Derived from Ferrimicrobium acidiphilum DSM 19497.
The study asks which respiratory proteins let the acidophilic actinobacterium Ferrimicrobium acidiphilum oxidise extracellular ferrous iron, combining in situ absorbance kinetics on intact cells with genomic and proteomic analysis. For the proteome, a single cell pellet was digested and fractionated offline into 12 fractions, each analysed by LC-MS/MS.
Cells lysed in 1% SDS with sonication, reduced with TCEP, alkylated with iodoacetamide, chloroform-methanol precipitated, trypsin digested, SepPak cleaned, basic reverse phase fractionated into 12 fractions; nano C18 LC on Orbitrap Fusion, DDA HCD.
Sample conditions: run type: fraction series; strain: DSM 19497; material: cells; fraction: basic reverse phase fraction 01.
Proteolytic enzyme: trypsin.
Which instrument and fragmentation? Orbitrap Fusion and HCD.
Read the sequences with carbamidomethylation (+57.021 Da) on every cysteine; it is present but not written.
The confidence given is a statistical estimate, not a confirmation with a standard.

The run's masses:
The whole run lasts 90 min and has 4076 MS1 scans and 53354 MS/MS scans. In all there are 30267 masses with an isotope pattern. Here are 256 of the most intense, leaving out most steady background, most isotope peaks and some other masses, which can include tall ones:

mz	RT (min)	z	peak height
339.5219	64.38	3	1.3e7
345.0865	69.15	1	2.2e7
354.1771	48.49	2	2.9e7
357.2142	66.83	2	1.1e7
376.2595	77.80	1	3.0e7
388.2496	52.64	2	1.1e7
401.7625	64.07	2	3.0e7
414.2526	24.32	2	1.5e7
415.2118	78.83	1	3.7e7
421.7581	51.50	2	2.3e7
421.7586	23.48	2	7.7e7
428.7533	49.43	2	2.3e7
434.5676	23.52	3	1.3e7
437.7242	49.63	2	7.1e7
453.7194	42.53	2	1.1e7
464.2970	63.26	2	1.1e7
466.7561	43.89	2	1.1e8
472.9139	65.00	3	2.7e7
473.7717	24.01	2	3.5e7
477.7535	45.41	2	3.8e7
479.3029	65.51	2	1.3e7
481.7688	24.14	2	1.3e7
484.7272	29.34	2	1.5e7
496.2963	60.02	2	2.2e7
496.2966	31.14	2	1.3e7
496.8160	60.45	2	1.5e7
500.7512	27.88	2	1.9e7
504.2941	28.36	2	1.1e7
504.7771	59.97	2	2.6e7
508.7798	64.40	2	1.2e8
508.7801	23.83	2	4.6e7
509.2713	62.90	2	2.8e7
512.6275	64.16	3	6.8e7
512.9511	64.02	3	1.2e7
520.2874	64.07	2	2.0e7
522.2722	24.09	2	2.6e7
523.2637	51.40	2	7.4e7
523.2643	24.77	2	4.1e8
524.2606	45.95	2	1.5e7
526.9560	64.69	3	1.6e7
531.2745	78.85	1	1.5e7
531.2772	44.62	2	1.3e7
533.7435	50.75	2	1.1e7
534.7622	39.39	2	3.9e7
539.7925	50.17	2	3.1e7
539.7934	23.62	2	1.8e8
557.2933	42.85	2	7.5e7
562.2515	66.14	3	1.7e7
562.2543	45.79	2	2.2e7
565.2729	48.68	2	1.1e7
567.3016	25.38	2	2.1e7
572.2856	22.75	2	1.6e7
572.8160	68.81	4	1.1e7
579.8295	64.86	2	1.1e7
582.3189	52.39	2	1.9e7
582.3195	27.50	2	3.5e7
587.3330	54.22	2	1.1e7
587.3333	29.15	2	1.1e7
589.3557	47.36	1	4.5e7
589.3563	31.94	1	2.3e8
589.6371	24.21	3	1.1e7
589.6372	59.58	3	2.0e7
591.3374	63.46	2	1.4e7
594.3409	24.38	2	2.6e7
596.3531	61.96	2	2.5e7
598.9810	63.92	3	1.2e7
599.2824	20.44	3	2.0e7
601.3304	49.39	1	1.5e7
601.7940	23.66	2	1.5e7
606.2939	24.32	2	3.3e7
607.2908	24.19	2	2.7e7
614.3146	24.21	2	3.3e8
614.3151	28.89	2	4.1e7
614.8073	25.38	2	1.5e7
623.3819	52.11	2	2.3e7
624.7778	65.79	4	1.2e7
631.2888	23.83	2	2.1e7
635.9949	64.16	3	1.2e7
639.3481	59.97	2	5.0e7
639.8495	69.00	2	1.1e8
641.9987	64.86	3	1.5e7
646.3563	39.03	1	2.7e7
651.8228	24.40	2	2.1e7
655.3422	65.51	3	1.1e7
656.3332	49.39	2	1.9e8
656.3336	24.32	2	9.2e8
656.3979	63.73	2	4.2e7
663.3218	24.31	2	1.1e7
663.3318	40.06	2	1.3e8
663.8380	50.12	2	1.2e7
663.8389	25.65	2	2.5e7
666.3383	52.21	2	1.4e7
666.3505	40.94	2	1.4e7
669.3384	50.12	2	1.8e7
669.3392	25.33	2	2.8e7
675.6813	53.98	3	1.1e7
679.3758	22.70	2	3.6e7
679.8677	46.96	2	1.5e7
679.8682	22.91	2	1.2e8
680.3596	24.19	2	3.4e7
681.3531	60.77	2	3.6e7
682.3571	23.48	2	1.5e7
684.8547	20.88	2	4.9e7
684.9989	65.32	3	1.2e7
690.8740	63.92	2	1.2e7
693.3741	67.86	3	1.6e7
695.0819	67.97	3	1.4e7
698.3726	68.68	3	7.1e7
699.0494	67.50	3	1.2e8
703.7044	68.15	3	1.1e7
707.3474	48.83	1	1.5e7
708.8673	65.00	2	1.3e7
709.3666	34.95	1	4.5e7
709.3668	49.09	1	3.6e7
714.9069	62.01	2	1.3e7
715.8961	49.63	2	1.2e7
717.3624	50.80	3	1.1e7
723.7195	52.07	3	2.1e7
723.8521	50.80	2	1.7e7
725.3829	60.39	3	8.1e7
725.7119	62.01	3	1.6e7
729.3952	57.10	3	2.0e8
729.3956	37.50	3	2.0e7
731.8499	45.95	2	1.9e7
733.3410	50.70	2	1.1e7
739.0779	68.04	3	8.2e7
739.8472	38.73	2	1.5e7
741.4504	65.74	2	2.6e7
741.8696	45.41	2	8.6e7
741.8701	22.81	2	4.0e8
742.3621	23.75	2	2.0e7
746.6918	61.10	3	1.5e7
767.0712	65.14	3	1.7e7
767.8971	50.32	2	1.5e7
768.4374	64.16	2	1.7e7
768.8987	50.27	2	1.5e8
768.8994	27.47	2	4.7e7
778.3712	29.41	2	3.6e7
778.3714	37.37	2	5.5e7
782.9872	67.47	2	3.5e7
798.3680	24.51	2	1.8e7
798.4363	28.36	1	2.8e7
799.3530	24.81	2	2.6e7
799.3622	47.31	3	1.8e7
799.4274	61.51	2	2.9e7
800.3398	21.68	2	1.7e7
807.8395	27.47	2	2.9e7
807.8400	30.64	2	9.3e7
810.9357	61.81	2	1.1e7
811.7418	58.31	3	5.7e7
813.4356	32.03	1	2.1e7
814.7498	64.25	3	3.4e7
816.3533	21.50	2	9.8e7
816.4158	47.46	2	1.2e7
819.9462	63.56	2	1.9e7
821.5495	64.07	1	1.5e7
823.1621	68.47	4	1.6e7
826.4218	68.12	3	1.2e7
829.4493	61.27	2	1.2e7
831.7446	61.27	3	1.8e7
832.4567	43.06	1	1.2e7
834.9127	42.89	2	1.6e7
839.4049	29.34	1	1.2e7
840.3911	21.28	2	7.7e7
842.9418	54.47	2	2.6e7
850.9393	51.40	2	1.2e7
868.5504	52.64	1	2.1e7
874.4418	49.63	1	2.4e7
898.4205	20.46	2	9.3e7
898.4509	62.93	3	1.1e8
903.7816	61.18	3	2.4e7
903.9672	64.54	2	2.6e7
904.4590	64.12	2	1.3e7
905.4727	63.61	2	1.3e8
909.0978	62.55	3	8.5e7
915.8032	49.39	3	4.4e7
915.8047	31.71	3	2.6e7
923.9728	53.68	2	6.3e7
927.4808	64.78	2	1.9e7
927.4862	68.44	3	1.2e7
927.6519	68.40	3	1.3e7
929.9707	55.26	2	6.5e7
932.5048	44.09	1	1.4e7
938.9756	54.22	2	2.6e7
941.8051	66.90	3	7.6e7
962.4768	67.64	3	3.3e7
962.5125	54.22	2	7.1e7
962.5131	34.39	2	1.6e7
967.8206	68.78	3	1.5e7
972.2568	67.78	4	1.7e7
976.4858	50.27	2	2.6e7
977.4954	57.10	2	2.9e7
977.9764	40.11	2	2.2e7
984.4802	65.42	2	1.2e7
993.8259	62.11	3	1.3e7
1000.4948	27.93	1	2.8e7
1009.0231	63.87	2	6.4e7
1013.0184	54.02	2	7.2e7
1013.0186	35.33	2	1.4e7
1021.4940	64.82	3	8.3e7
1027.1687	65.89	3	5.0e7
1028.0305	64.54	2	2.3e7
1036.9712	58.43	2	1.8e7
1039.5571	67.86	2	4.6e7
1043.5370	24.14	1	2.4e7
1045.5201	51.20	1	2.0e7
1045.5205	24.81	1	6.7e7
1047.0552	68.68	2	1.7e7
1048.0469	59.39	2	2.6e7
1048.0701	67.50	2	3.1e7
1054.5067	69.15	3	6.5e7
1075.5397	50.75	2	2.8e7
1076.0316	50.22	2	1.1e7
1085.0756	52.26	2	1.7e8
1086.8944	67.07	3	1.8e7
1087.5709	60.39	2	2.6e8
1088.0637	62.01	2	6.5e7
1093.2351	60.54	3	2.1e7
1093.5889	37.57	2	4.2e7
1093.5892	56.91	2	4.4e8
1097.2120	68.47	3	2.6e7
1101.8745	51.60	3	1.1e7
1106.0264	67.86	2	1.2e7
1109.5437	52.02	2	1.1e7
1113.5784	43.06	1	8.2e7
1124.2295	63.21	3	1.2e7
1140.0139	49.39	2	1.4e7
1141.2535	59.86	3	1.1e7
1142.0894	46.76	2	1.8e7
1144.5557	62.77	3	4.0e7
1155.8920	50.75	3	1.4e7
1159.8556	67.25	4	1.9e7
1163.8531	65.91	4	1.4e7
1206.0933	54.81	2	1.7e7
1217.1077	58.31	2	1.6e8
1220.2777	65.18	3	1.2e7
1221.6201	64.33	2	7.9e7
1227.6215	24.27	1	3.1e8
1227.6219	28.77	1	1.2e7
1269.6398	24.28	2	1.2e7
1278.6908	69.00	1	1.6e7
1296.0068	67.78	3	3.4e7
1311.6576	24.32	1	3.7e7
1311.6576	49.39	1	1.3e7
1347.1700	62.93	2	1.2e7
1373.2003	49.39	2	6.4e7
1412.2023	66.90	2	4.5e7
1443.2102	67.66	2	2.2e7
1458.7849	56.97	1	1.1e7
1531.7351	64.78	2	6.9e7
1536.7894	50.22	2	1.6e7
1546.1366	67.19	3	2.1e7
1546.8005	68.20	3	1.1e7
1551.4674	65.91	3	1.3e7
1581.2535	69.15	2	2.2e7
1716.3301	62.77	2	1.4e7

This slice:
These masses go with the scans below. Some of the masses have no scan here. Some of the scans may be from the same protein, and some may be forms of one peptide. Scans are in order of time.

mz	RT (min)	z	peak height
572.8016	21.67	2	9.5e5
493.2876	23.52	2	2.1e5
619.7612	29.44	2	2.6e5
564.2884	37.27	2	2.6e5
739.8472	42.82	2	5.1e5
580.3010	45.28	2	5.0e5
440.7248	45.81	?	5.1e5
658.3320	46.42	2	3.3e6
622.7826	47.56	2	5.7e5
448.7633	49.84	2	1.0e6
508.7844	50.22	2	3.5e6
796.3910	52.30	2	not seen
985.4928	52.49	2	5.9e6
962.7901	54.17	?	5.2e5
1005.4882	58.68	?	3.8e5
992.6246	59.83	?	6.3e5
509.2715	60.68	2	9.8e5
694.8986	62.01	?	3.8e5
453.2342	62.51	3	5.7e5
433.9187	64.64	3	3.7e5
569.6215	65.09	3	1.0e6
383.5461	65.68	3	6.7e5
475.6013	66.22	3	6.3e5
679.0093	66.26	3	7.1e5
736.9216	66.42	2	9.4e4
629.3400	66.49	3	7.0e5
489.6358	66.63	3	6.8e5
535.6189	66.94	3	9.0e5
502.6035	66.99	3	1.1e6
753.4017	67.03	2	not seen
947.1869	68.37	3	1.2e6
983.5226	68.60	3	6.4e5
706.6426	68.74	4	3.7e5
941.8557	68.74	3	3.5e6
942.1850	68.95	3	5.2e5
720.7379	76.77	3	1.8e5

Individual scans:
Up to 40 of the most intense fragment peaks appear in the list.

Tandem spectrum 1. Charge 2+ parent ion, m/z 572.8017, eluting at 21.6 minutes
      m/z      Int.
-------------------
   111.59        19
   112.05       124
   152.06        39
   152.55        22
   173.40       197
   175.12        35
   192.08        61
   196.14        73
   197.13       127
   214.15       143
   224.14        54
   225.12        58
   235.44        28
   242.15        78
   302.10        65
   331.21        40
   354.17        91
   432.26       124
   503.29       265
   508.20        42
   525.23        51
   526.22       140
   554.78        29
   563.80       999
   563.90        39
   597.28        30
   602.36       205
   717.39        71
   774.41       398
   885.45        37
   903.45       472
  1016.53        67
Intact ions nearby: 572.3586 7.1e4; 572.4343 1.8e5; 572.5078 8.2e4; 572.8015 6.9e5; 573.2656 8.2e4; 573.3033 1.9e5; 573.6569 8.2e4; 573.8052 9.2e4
Peak assignments: y1+ at 175.12, a2+ at 214.15, b2-H2O+ at 224.14, b2-NH3+ at 225.12, b2+ at 242.15, internal EGD at 302.10, y3+ at 331.21, b3-NH3+ at 354.17, y4+ at 432.26, y5+ at 503.29, b5-H2O+ at 525.23, b5-NH3+ at 526.22, p-H2O++ at 563.80, y6+ at 602.36, y7+ at 717.39, y8+ at 774.41, y9-H2O+ at 885.45, y9+ at 903.45, y10+ at 1016.53
Top candidate: QLEGDVATGVR
Match confidence: very strong
Alternative assignments: none

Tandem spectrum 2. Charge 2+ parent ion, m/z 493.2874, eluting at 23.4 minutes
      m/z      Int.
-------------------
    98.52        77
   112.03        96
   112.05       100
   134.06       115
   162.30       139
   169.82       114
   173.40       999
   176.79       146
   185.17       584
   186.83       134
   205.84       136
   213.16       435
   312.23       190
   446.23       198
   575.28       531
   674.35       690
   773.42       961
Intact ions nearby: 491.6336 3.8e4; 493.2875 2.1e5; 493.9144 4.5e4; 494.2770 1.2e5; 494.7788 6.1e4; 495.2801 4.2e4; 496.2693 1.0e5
Peak assignments: a2+ at 185.17, b2+ at 213.16, b3+ at 312.23, y4+ at 446.23, y5+ at 575.28, y6+ at 674.35, y7+ at 773.42
Top candidate: LVVVEAAER
Match confidence: very strong
Alternative assignments: none

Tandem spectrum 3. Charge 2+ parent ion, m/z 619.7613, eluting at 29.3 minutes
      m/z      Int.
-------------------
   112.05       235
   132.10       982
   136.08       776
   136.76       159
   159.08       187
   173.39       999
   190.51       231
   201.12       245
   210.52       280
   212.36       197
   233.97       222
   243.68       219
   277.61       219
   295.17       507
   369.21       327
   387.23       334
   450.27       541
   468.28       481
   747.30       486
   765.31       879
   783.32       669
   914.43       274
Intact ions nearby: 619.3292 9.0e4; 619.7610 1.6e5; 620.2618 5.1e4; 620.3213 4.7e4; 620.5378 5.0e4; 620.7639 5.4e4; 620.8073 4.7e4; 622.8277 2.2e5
Peak assignments: none
Top candidate: none found

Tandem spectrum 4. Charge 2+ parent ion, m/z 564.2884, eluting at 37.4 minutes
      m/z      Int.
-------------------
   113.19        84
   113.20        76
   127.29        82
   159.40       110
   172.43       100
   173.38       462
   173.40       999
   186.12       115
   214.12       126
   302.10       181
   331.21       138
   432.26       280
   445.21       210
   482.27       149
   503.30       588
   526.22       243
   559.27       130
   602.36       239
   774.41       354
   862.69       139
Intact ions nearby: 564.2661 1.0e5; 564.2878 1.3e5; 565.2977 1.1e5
Relative to scan 1, this peptide measures about 17.03 Da lighter. The peaks in common include that scan's y3+, y4+, y5+, y6+ and y8+.
Peak assignments: internal EGD at 302.10, y3+ at 331.21, y4+ at 432.26, y5+ at 503.30, b5+ at 526.22, y6+ at 602.36, y8+ at 774.41
Top candidate: [-17.0265]-QLEGDVATGVR
Match confidence: very strong
Alternative assignments: none

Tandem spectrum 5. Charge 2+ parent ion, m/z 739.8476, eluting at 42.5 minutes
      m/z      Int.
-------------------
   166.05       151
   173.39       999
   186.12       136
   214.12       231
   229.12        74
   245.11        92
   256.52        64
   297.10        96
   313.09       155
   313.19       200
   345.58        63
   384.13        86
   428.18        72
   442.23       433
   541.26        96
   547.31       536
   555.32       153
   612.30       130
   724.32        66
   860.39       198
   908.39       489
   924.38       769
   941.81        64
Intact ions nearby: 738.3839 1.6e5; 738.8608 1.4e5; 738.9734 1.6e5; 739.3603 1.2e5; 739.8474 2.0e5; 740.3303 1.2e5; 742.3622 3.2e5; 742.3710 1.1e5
Peak assignments: none
Top candidate: no peptide assigned

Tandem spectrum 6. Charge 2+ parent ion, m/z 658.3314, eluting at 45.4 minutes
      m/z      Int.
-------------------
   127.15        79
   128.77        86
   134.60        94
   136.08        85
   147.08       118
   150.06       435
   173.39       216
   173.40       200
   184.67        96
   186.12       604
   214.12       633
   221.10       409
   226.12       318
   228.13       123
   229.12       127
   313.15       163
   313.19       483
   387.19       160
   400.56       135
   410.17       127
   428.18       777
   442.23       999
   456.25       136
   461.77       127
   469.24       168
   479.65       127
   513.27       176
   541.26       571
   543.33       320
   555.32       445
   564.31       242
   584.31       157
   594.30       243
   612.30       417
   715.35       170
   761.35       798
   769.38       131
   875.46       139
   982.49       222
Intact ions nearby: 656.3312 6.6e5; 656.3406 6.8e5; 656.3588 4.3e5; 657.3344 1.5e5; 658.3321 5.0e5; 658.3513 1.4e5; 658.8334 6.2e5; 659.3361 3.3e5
Peak assignments: none
Top candidate: no reliable match

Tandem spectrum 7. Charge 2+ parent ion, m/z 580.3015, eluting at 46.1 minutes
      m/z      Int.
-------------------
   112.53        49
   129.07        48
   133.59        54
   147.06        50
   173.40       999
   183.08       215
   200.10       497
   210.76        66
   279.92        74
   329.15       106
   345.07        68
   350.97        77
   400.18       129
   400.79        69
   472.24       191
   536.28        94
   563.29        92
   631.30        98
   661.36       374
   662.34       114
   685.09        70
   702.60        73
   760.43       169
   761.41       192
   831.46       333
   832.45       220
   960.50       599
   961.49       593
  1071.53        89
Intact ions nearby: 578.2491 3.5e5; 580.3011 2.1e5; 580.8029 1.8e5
Peak assignments: b2-NH3+ at 183.08, b2+ at 200.10, b3+ at 329.15, b4+ at 400.18, y9-NH3++ at 472.24, y10-NH3++ at 536.28, y6+ at 661.36, y7+ at 760.43, y8+ at 831.46, y9+ at 960.50, y10-NH3+ at 1071.53
Top candidate: AQEAVSQLADK
Match confidence: strong
Alternative assignments: none

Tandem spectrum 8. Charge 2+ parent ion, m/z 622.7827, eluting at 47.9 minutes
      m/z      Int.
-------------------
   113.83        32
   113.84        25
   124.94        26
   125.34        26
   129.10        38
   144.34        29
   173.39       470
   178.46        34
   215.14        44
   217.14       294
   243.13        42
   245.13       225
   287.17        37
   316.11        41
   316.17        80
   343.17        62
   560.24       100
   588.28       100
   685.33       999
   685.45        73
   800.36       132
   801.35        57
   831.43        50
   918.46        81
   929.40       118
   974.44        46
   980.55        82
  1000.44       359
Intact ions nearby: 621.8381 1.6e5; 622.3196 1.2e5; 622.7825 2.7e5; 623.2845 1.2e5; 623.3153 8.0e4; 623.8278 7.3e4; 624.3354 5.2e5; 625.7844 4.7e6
Peak assignments: a2+ at 217.14, b2+ at 245.13, internal AED at 316.11, b3+ at 316.17, y6++ at 343.17, b5+ at 560.24, y5+ at 588.28, y6+ at 685.33, y7+ at 800.36, y8+ at 929.40, y9+ at 1000.44
Top candidate: MLAEDPPNSDR
Match confidence: very strong
Alternative assignments: none

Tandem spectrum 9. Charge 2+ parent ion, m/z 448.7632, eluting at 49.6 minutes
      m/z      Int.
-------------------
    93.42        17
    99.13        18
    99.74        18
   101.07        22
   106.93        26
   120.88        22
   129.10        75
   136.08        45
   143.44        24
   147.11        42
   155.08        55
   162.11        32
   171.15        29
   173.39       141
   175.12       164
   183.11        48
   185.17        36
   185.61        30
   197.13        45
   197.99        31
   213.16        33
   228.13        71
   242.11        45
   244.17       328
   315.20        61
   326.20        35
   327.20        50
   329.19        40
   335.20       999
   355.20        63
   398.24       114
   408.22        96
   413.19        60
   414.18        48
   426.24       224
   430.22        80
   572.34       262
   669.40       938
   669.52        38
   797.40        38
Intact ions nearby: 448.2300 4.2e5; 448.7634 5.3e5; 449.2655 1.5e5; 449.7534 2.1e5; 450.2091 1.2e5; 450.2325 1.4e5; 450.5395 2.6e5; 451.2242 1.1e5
Peak assignments: a2+ at 101.07, y1-H2O+ at 129.10, y1+ at 147.11, internal PG at 155.08, internal VP at 197.13, b3+ at 228.13, internal PGS at 242.11, y2+ at 244.17, y3+ at 315.20, y7-H2O++ at 326.20, y7++ at 335.20, internal PGSL at 355.20, internal PGSLA at 426.24, y6+ at 572.34, y7+ at 669.40
Top candidate: AGVPGSLAPK
Match confidence: very strong
Alternative assignments: none

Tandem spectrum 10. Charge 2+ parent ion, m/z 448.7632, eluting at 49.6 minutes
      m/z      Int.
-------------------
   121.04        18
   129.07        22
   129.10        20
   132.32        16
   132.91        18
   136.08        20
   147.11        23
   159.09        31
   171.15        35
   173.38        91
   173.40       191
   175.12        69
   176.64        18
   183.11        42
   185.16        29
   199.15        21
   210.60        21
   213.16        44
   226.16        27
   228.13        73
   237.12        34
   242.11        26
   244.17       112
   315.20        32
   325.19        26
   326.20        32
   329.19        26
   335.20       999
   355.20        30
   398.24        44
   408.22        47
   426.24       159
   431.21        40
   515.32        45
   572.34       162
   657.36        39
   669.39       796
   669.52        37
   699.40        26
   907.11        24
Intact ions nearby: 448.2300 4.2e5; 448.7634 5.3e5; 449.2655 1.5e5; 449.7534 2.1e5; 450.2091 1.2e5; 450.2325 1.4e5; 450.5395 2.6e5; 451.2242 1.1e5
The same precursor as scan 9 and at about the same time. Recurring here: scan 9's b3+, y1+, y2+, y3+, y6+, y7+ and y7++.
Peak assignments: b2+ at 129.07, y1-H2O+ at 129.10, y1+ at 147.11, y2-H2O+ at 226.16, b3+ at 228.13, internal PGS at 242.11, y2+ at 244.17, y3+ at 315.20, b4+ at 325.19, y7-H2O++ at 326.20, y7++ at 335.20, internal PGSL at 355.20, internal PGSLA at 426.24, y5+ at 515.32, y6+ at 572.34, y7+ at 669.39
Top candidate: AGVPGSLAPK
Match confidence: very strong
Alternative assignments: none

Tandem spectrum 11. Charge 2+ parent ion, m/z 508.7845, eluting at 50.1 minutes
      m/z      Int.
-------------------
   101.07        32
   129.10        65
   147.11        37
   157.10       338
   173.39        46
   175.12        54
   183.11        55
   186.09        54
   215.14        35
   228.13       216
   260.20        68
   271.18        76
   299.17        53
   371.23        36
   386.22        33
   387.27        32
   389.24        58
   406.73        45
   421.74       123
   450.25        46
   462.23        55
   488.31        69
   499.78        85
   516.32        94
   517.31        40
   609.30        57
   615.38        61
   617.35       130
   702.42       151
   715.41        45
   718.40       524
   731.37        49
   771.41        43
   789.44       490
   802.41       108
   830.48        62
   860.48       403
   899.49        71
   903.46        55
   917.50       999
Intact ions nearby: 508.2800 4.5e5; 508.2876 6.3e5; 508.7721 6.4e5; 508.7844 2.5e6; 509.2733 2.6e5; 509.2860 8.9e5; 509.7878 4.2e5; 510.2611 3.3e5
Peak assignments: a2+ at 129.10, y1+ at 147.11, b2+ at 157.10, b3+ at 228.13, y2+ at 260.20, a4+ at 271.18, b4+ at 299.17, y3-H2O+ at 371.23, y7-H2O++ at 386.22, y3+ at 389.24, y8-H2O++ at 421.74, y9-H2O++ at 450.25, y4+ at 488.31, p-H2O++ at 499.78, y5+ at 617.35, y6+ at 718.40, y7+ at 789.44, y8+ at 860.48, y9-H2O+ at 899.49, y9+ at 917.50
Top candidate: VGAATEVELK
Match confidence: very strong
Alternative assignments: none

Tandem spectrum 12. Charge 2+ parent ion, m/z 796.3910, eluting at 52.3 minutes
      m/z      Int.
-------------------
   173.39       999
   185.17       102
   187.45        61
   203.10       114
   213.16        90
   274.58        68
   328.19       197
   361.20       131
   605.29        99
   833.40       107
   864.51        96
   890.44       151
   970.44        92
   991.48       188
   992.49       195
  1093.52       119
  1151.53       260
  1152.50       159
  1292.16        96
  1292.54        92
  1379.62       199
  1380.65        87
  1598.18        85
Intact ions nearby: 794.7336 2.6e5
Peak assignments: a2+ at 185.17, b2+ at 213.16, b3+ at 328.19, y6+ at 605.29, y8+ at 833.40, y9+ at 890.44, y10+ at 991.48, y10+ M+1 at 992.49, y11+ at 1151.53, y13+ at 1379.62
Top candidate: VLDLCTGDLGQSSAR
Match confidence: very strong
Alternative assignments: none

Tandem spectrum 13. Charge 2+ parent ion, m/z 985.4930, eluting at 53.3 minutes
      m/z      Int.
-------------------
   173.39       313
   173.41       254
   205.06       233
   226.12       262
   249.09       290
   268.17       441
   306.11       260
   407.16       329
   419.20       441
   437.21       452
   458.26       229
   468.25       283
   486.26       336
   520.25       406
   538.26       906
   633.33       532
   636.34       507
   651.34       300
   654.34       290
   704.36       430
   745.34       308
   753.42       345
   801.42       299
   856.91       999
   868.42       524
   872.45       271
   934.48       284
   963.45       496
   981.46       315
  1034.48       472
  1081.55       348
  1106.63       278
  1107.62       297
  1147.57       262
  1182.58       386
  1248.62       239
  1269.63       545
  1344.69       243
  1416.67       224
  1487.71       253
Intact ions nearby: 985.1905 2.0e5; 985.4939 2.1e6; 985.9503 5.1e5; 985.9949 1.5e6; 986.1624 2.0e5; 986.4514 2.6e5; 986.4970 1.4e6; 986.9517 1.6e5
Peak assignments: none
Top candidate: not identified

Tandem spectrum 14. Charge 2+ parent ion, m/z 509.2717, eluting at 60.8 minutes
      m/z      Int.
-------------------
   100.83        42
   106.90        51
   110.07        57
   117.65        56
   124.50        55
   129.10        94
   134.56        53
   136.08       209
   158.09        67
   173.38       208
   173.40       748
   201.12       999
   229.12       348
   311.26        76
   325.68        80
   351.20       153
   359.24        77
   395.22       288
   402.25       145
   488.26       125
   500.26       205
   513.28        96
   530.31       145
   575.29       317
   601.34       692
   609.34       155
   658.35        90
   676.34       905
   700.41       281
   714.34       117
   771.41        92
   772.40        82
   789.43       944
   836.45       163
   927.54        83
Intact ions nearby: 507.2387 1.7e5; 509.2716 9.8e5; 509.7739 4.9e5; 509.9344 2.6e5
Peak assignments: none
Top candidate: no peptide assigned

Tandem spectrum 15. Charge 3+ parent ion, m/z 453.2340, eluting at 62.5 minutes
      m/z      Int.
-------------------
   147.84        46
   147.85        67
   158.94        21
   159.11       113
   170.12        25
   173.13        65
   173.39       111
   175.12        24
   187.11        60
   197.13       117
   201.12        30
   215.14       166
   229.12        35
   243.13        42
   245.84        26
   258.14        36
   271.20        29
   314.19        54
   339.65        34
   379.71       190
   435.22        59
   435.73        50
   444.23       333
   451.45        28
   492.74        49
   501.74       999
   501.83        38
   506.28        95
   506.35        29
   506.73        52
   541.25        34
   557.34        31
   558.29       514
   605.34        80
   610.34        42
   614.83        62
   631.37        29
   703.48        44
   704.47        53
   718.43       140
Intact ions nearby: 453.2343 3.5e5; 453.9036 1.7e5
Peak assignments: y1+ at 175.12, internal ID-CO at 201.12, a2+ at 215.14, internal ID at 229.12, b2+ at 243.13, y6++ at 314.19, y7++ at 379.71, y8-H2O++ at 435.22, y8++ at 444.23, y9-H2O++ at 492.74, y9++ at 501.74, y10++ at 558.29, y6-NH3+ at 610.34, y11++ at 614.83
Top candidate: ELIDEMAAGRPR
Match confidence: very strong
Alternative assignments: none

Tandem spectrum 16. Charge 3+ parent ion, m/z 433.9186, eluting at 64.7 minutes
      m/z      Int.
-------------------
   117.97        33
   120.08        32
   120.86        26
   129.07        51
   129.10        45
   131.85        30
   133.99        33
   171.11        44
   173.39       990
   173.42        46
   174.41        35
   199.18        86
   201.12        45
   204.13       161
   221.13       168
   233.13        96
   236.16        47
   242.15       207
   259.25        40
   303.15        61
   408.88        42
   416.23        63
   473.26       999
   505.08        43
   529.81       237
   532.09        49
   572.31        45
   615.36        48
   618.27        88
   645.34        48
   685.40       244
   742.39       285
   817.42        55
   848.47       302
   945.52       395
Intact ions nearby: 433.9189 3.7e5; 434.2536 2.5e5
Peak assignments: b2+ at 129.07, y1-H2O+ at 129.10, internal GL at 171.11, y2+ at 204.13, b3+ at 242.15, y7-NH3++ at 416.23, y8++ at 473.26, y9++ at 529.81, y6+ at 685.40, internal PYLRPD at 742.39, y7+ at 848.47, y8+ at 945.52
Top candidate: AGLLPYLRPDGK
Match confidence: very strong
Alternative assignments: none

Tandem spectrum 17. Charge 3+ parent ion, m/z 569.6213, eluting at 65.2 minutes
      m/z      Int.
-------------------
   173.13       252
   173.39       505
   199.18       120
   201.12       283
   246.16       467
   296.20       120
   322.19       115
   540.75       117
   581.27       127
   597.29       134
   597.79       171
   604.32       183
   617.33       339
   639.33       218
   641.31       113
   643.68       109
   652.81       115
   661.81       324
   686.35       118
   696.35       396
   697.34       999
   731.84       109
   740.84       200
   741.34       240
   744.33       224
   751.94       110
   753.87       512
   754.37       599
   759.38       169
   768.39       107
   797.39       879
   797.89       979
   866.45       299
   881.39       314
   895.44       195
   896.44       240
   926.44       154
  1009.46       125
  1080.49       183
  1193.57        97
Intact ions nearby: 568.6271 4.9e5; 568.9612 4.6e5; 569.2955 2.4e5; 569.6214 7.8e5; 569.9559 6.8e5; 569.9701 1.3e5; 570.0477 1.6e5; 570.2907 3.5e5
Peak assignments: a2+ at 173.13, b2+ at 201.12, y2+ at 246.16, b3-H2O+ at 296.20, y9++ at 540.75, y5+ at 581.27, y10++ at 597.29, y10++ M+1 at 597.79, y11-H2O++ at 652.81, y11++ at 661.81, y12++ at 697.34, y6+ at 744.33, y13++ at 753.87, y13++ M+1 at 754.37, y14++ at 797.39, y14++ M+1 at 797.89, y7+ at 881.39, y9+ at 1080.49, y10+ at 1193.57
Top candidate: ISLAELAQHYGYDAR
Match confidence: very strong
Alternative assignments: none
Probable second peptide in the scan: AHLPANYAGIGPFGYR [z=3] - b3+ at 322.19, b6+ at 604.32, y5+ at 639.33, y6+ at 696.35, y8+ at 866.45, b9+ at 895.44

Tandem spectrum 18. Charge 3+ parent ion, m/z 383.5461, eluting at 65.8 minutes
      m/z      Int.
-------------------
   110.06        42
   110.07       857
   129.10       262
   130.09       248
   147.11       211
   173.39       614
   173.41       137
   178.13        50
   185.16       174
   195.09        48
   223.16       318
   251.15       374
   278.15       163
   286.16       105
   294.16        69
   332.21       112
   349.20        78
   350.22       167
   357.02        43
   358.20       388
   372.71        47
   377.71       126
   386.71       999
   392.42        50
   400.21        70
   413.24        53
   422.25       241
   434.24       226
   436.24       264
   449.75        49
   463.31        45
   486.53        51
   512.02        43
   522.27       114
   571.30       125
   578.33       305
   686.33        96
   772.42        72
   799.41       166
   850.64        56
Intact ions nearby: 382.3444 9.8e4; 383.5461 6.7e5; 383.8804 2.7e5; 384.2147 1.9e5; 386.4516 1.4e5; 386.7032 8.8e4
Peak assignments: imm(H) at 110.07, y1-H2O+ at 129.10, y1-NH3+ at 130.09, y1+ at 147.11, internal HG at 195.09, a2+ at 223.16, b2+ at 251.15, y2+ at 278.15, y5++ at 286.16, internal HGV at 294.16, b3-H2O+ at 332.21, b6-H2O++ at 349.20, b3+ at 350.22, b6++ at 358.20, b7-H2O++ at 377.71, b7++ at 386.71, y7++ at 400.21, y4+ at 434.24, b8++ at 436.24, y8++ at 449.75, b4+ at 463.31, y5+ at 571.30, b5+ at 578.33, y6+ at 686.33, b7+ at 772.42, y7+ at 799.41
Top candidate: HLVLDHGVMK
Match confidence: very strong
Alternative assignments: none

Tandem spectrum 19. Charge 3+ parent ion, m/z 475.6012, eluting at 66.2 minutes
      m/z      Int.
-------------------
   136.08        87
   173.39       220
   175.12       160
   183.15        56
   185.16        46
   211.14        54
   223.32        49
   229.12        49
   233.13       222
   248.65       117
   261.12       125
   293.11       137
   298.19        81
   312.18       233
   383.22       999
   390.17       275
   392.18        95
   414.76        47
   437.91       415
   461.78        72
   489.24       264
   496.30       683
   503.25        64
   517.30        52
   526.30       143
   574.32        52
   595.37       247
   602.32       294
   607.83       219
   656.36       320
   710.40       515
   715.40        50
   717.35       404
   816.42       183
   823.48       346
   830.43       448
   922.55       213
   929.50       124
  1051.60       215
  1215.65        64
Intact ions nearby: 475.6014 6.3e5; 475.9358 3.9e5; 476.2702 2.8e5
Peak assignments: imm(Y) at 136.08, y1+ at 175.12, a2+ at 183.15, b2+ at 211.14, internal EV at 229.12, internal PY-CO at 233.13, y4++ at 248.65, internal PY at 261.12, internal YE at 293.11, y5++ at 298.19, y2+ at 312.18, y3+ at 383.22, internal PYE at 390.17, internal YEV at 392.18, y11+++ at 437.91, y8++ at 461.78, internal PYEV at 489.24, y4+ at 496.30, b4+ at 503.25, y9++ at 526.30, a5+ at 574.32, y5+ at 595.37, b5+ at 602.32, y10++ at 607.83, y11++ at 656.36, y6+ at 710.40, b6+ at 715.40, internal PYEVLD at 717.35, y7+ at 823.48, b7+ at 830.43, y8+ at 922.55, b8+ at 929.50, y9+ at 1051.60
Top candidate: IPYEVLDVIAHR
Match confidence: very strong
Alternative assignments: none

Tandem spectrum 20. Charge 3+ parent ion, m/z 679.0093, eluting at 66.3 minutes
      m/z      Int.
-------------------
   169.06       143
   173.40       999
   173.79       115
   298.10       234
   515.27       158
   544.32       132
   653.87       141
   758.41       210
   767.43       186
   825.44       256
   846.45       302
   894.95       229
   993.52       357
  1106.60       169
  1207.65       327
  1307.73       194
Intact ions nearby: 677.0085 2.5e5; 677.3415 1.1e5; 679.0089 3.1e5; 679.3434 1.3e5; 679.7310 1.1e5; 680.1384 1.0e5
Peak assignments: b2-H2O+ at 169.06, b3-H2O+ at 298.10, y4+ at 544.32, y11++ at 653.87, y13++ at 767.43, y7+ at 846.45, y8+ at 993.52, y9+ at 1106.60, y10+ at 1207.65
Top candidate: EGEADQVVTLFSSQFHIK
Match confidence: strong
Alternative assignments: none

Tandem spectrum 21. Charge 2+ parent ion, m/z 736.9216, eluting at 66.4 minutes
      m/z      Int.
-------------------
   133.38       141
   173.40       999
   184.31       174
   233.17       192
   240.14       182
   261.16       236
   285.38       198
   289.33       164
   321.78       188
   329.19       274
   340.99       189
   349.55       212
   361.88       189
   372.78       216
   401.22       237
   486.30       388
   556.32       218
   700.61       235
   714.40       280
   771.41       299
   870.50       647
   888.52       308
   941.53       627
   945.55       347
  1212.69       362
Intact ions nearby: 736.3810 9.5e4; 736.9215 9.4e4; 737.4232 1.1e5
Peak assignments: a2+ at 233.17, b2+ at 261.16, b4-H2O+ at 401.22, y4+ at 486.30, y6+ at 714.40, y8+ at 870.50, y9+ at 941.53, y12+ at 1212.69
Top candidate: FLSALAGVLDPEIK
Match confidence: strong
Alternative assignments: none

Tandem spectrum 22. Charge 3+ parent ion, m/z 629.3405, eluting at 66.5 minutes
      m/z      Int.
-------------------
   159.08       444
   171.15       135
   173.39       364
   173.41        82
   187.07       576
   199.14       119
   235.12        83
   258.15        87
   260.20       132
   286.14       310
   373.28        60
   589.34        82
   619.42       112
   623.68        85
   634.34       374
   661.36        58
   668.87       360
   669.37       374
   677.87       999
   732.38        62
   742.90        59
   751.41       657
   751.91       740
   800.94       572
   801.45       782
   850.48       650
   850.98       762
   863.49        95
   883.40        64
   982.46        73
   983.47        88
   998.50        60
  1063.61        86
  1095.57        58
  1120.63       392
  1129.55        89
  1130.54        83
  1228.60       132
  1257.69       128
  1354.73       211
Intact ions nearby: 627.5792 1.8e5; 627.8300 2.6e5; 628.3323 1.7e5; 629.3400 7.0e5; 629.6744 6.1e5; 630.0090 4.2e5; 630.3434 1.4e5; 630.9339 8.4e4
Peak assignments: a2+ at 159.08, internal VV-CO at 171.15, b2+ at 187.07, internal VV at 199.14, internal PH at 235.12, a3+ at 258.15, y2+ at 260.20, b3+ at 286.14, y3+ at 373.28, y5+ at 619.42, y12-H2O++ at 668.87, y12-H2O++ M+1 at 669.37, y12++ at 677.87, y13-NH3++ at 742.90, y13++ at 751.41, y13++ M+1 at 751.91, y14++ at 800.94, y14++ M+1 at 801.45, y15++ at 850.48, y15++ M+1 at 850.98, y7+ at 863.49, y9+ at 1063.61, y10+ at 1120.63, y11+ at 1257.69, y12+ at 1354.73
Top candidate: GEVVFPHGSIEDFVILK
Match confidence: very strong
Alternative assignments: none

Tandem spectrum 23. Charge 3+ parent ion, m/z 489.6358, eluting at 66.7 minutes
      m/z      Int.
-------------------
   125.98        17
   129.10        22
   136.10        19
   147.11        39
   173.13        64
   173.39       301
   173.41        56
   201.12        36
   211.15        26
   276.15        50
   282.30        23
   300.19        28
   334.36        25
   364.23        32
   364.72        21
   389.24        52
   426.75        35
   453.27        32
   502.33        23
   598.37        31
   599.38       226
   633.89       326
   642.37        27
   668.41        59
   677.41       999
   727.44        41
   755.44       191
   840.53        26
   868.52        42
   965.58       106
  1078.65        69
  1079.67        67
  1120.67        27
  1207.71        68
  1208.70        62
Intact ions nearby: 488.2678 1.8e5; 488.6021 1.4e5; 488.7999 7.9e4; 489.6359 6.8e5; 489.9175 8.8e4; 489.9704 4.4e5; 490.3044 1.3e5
Peak assignments: y1-H2O+ at 129.10, y1+ at 147.11, a2+ at 173.13, b2+ at 201.12, internal LP at 211.15, y2+ at 276.15, y5++ at 300.19, y3+ at 389.24, internal PLLE at 453.27, y4+ at 502.33, y10++ at 598.37, y5+ at 599.38, y11++ at 633.89, y12-H2O++ at 668.41, y12++ at 677.41, b7+ at 755.44, a8+ at 840.53, b8+ at 868.52, b9+ at 965.58, b10+ at 1078.65
Top candidate: ISAIRDVLPLLEK
Match confidence: very strong
Alternative assignments: none

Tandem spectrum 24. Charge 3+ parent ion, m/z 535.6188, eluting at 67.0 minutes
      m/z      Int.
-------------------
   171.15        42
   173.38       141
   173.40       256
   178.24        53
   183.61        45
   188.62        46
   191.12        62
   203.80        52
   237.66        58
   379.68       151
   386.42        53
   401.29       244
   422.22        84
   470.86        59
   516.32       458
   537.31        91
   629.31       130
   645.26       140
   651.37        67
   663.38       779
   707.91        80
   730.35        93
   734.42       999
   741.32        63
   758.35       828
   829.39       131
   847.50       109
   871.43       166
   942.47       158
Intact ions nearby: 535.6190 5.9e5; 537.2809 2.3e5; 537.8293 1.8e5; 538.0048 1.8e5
Peak assignments: b6++ at 379.68, y3+ at 401.29, y4+ at 516.32, b5+ at 629.31, y5+ at 663.38, a6+ at 730.35, y6+ at 734.42, b6-NH3+ at 741.32, b6+ at 758.35, y7+ at 847.50, b7+ at 871.43, b8+ at 942.47
Top candidate: ISHYQEIAFDLLR
Match confidence: very strong
Alternative assignments: none

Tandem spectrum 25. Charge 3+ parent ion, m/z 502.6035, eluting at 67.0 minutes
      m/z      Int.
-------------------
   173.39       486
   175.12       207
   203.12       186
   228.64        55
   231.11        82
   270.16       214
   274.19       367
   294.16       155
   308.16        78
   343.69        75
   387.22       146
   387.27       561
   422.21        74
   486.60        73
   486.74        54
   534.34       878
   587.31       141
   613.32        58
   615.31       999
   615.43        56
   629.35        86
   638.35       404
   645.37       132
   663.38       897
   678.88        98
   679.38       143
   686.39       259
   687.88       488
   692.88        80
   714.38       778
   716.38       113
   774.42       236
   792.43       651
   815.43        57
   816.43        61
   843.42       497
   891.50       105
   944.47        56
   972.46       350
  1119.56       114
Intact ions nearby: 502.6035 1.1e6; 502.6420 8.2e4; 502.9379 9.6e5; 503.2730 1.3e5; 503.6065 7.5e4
Peak assignments: y1+ at 175.12, a2+ at 203.12, b2+ at 231.11, y2+ at 274.19, b5++ at 308.16, b3+ at 387.22, y3+ at 387.27, b7++ at 422.21, b8++ at 486.74, y4+ at 534.34, a5+ at 587.31, b5+ at 615.31, y10-H2O++ at 629.35, y10++ at 638.35, y5-H2O+ at 645.37, y5+ at 663.38, y11-H2O++ at 678.88, y11-H2O++ M+1 at 679.38, a6+ at 686.39, y11++ at 687.88, b6+ at 714.38, y6-H2O+ at 774.42, y6+ at 792.43, a7+ at 815.43, b7+ at 843.42, y7+ at 891.50, a8+ at 944.47, b8+ at 972.46
Top candidate: MVRPMVEEFLVR
Match confidence: very strong
Alternative assignments: none

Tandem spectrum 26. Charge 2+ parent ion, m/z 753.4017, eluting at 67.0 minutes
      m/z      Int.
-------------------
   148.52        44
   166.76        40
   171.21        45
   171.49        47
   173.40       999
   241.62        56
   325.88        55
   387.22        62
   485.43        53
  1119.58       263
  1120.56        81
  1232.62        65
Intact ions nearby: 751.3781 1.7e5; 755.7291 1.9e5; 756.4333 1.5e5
Peak assignments: b3+ at 387.22, y9+ at 1119.58, b10+ at 1232.62
Top candidate: MVRPMVEEFLVR
Match confidence: weak
Alternative assignments: none

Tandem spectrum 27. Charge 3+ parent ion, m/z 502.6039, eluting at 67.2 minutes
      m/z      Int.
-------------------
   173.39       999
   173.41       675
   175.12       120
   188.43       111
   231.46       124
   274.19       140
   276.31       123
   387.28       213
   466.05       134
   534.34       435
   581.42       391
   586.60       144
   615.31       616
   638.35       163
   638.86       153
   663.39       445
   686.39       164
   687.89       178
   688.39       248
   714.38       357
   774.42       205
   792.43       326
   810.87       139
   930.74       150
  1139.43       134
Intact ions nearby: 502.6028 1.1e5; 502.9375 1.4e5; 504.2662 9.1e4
Same precursor as scan 25 and at about the same time. Recurring here: that scan's y1+, y2+, y3+, y4+, y5+, y6+, y10++ and y11++.
Peak assignments: y1+ at 175.12, y2+ at 274.19, y3+ at 387.28, y4+ at 534.34, b5+ at 615.31, y10++ at 638.35, y5+ at 663.39, a6+ at 686.39, y11++ at 687.89, y11++ M+1 at 688.39, b6+ at 714.38, y6-H2O+ at 774.42, y6+ at 792.43
Top candidate: MVRPMVEEFLVR
Match confidence: very strong
Alternative assignments: none

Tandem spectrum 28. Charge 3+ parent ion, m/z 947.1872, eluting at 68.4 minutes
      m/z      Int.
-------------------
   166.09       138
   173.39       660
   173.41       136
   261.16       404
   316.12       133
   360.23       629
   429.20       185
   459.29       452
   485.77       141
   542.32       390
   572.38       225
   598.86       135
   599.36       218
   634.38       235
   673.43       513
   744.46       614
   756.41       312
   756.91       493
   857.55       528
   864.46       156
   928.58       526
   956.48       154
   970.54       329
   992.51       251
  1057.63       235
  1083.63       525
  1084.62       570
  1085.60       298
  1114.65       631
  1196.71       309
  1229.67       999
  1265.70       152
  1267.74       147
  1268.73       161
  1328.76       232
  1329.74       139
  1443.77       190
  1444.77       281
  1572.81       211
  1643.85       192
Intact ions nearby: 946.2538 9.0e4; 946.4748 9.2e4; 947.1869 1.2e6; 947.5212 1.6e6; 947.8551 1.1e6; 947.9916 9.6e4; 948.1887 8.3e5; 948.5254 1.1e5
Peak assignments: y2+ at 261.16, internal AED at 316.12, y3+ at 360.23, y4+ at 459.29, b9++ at 485.77, b10++ at 542.32, y5+ at 572.38, b11++ at 598.86, b12++ at 634.38, y6+ at 673.43, y7+ at 744.46, b14++ at 756.41, b14++ M+1 at 756.91, y8+ at 857.55, y9+ at 928.58, b18++ at 956.48, b9+ at 970.54, y10+ at 1057.63, b10+ at 1083.63, y11+ at 1114.65, b11+ at 1196.71, y12+ at 1229.67, b12+ at 1267.74, y13+ at 1328.76, y14+ at 1443.77, y14+ M+1 at 1444.77, y15+ at 1572.81, y16+ at 1643.85
Top candidate: VM[+15.9949]QSGKPLLIIAEDVDGEALATLVVNK
Match confidence: very strong
Alternative assignments: none

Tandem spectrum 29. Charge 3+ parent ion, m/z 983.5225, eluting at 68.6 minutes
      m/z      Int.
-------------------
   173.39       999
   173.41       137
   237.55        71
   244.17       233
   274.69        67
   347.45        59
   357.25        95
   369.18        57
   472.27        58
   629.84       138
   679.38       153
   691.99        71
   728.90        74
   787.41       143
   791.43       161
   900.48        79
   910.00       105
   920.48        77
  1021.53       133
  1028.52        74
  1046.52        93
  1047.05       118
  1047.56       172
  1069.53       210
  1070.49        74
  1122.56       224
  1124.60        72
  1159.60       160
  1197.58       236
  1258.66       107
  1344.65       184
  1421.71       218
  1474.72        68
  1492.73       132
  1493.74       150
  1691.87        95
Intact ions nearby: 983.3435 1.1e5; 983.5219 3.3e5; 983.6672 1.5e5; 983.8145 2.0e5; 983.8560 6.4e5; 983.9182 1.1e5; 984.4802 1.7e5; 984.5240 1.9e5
Peak assignments: y2+ at 244.17, y3+ at 357.25, y4+ at 472.27, b7+ at 787.41, y7+ at 791.43, y8+ at 920.48, y9+ at 1021.53, b10-H2O+ at 1028.52, b10+ at 1046.52, y10+ at 1122.56, b11+ at 1159.60, b12+ at 1258.66, y13+ at 1421.71, y14-H2O+ at 1474.72, y14+ at 1492.73, y14+ M+1 at 1493.74
Top candidate: VACETLLTTGLVVVAGEITTEGYVDIPK
Match confidence: strong
Alternative assignments: none

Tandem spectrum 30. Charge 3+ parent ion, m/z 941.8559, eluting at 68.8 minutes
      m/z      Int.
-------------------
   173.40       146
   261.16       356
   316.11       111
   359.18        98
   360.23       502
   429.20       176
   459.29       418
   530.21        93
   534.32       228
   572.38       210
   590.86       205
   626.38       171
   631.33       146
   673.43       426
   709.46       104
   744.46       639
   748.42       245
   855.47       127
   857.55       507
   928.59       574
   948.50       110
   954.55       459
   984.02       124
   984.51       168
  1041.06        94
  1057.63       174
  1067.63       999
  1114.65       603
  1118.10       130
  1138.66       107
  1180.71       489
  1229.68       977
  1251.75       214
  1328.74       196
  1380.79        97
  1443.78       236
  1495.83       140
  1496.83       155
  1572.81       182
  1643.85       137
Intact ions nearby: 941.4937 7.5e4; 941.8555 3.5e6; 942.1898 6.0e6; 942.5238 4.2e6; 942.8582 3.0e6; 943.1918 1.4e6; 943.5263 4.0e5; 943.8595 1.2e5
Relative to scan 28, the neutral mass is about 15.99 Da lighter. The peaks in common include that scan's y9+, y10+, y11+, y12+, y13+, y14+, y15+ and y16+. Shifted by that mass, divided by the ion's charge: scan 28's b9+ to 954.55, b10+ to 1067.63, b10++ to 534.32, b11+ to 1180.71, b11++ to 590.86.
Peak assignments: y2+ at 261.16, internal AED at 316.11, b3+ at 359.18, y3+ at 360.23, internal IAED at 429.20, y4+ at 459.29, b10++ at 534.32, y5+ at 572.38, b11++ at 590.86, b12++ at 626.38, b6+ at 631.33, y6+ at 673.43, y7+ at 744.46, b14++ at 748.42, b16++ at 855.47, y8+ at 857.55, y9+ at 928.59, b18++ at 948.50, b9+ at 954.55, b19++ at 984.02, b19++ M+1 at 984.51, y10+ at 1057.63, b10+ at 1067.63, y11+ at 1114.65, b22-NH3++ at 1118.10, b11+ at 1180.71, y12+ at 1229.68, b12+ at 1251.75, y13+ at 1328.74, b13+ at 1380.79, y14+ at 1443.78, b14+ at 1495.83, b14+ M+1 at 1496.83, y15+ at 1572.81, y16+ at 1643.85
Top candidate: VMQSGKPLLIIAEDVDGEALATLVVNK
Match confidence: very strong
Alternative assignments: none

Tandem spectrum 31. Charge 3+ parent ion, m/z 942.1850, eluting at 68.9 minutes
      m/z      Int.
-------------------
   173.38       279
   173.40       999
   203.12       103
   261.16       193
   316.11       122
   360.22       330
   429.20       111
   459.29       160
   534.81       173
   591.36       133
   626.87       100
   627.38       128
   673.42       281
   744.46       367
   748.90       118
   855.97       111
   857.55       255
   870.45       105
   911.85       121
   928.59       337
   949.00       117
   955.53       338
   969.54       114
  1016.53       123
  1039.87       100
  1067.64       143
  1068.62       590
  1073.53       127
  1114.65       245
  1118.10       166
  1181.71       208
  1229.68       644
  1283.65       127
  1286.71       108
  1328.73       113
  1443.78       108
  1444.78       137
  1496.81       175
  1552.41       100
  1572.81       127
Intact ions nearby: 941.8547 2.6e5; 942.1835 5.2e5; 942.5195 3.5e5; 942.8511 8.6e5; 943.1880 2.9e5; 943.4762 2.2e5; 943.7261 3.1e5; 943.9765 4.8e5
Against scan 30, this peptide measures about 0.99 Da heavier. Recurring here: scan 30's y7+, y8+, y9+, y11+, y12+, y13+, y14+ and y15+. Shifted by that mass, divided by the ion's charge: scan 30's b9+ to 955.53, b10+ to 1068.62, b10++ to 534.81, b11+ to 1181.71, b11++ to 591.36.
Peak assignments: a2+ at 203.12, y2+ at 261.16, internal AED at 316.11, y3+ at 360.22, internal IAED at 429.20, y4+ at 459.29, b10++ at 534.81, b11++ at 591.36, b12++ at 626.87, y6+ at 673.42, y7+ at 744.46, b14++ at 748.90, y8+ at 857.55, y17-NH3++ at 870.45, y9+ at 928.59, b18++ at 949.00, b9+ at 955.53, b10+ at 1068.62, y11+ at 1114.65, b22-H2O++ at 1118.10, b11+ at 1181.71, y12+ at 1229.68, y13+ at 1328.73, y14+ at 1443.78, y14+ M+1 at 1444.78, b14+ at 1496.81, y15+ at 1572.81
Top candidate: VMQ[+0.9840]SGKPLLIIAEDVDGEALATLVVNK
Match confidence: strong
Alternative assignments: none

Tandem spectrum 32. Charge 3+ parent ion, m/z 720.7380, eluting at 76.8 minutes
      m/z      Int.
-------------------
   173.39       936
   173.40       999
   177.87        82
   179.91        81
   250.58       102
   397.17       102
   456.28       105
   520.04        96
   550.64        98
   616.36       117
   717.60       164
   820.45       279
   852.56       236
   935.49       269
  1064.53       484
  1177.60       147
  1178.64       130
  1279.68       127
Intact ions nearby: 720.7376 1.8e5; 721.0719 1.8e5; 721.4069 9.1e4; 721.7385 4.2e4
Peak assignments: b5+ at 456.28, y5+ at 616.36, y7+ at 820.45, b9+ at 852.56, y8+ at 935.49, y9+ at 1064.53, y10+ at 1177.60
Top candidate: LGLTAIVLAMIEDGFLQDLK
Match confidence: strong
Alternative assignments: none

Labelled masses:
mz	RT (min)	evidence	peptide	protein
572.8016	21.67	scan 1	QLEGDVATGVR	groL2
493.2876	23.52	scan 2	LVVVEAAER	guaA
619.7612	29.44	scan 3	not assigned	-
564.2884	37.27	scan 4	[-17.0265]-QLEGDVATGVR	groL2
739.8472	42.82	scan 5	not assigned	-
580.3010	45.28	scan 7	AQEAVSQLADK	groL2
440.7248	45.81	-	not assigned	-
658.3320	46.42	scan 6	not assigned	-
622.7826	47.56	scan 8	MLAEDPPNSDR	yqjI
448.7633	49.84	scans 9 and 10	AGVPGSLAPK	stp1
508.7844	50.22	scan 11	VGAATEVELK	groL2
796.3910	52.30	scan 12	VLDLCTGDLGQSSAR	serS
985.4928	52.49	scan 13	not assigned	-
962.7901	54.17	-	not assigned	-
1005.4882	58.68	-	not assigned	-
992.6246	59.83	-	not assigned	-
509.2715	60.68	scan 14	not assigned	-
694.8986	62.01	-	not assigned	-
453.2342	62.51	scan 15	ELIDEMAAGRPR	ilvC
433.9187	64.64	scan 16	AGLLPYLRPDGK	metK
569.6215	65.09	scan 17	ISLAELAQHYGYDAR	Uncharacterized protein (A0A0D8FWN4)
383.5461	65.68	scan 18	HLVLDHGVMK	yidC
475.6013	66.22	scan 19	IPYEVLDVIAHR	guaA
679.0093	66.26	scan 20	EGEADQVVTLFSSQFHIK	guaA
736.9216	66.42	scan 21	FLSALAGVLDPEIK	guaA
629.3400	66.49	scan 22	GEVVFPHGSIEDFVILK	gltX
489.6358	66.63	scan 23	ISAIRDVLPLLEK	groL2
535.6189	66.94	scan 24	ISHYQEIAFDLLR	gltX
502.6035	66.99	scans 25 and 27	MVRPMVEEFLVR	ahcY
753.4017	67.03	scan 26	MVRPMVEEFLVR (uncertain)	ahcY, if the peptide is right
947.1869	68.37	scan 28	VM[+15.9949]QSGKPLLIIAEDVDGEALATLVVNK	groL2
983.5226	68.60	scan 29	VACETLLTTGLVVVAGEITTEGYVDIPK	metK
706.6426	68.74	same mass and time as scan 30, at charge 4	VMQSGKPLLIIAEDVDGEALATLVVNK	groL2
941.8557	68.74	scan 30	VMQSGKPLLIIAEDVDGEALATLVVNK	groL2
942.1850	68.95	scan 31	VMQ[+0.9840]SGKPLLIIAEDVDGEALATLVVNK	groL2
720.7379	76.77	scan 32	LGLTAIVLAMIEDGFLQDLK	dop

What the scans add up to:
- Scans 1, 4, 7, 11, 23, 28, 30 and 31: 5 peptides of Chaperonin GroEL (groL2, A0A0D8FWT3). These scans cover residues 225-264, 379-388 and 420-441 of its 541 residues.
- Scans 2, 19, 20 and 21: 4 peptides of GMP synthase [glutamine-hydrolyzing] (guaA, A0A0D8FXT2). These scans cover residues 259-299 and 478-489 of its 515 residues.
- Scans 16 and 29: 2 peptides of S-adenosylmethionine synthase (metK, A0A0D8FST6). These scans cover residues 40-67 and 164-175 of its 395 residues.
- Scans 22 and 24: 2 peptides of Glutamate--tRNA ligase (gltX, A0A0D8FW12). These scans cover residues 83-95 and 155-171 of its 468 residues.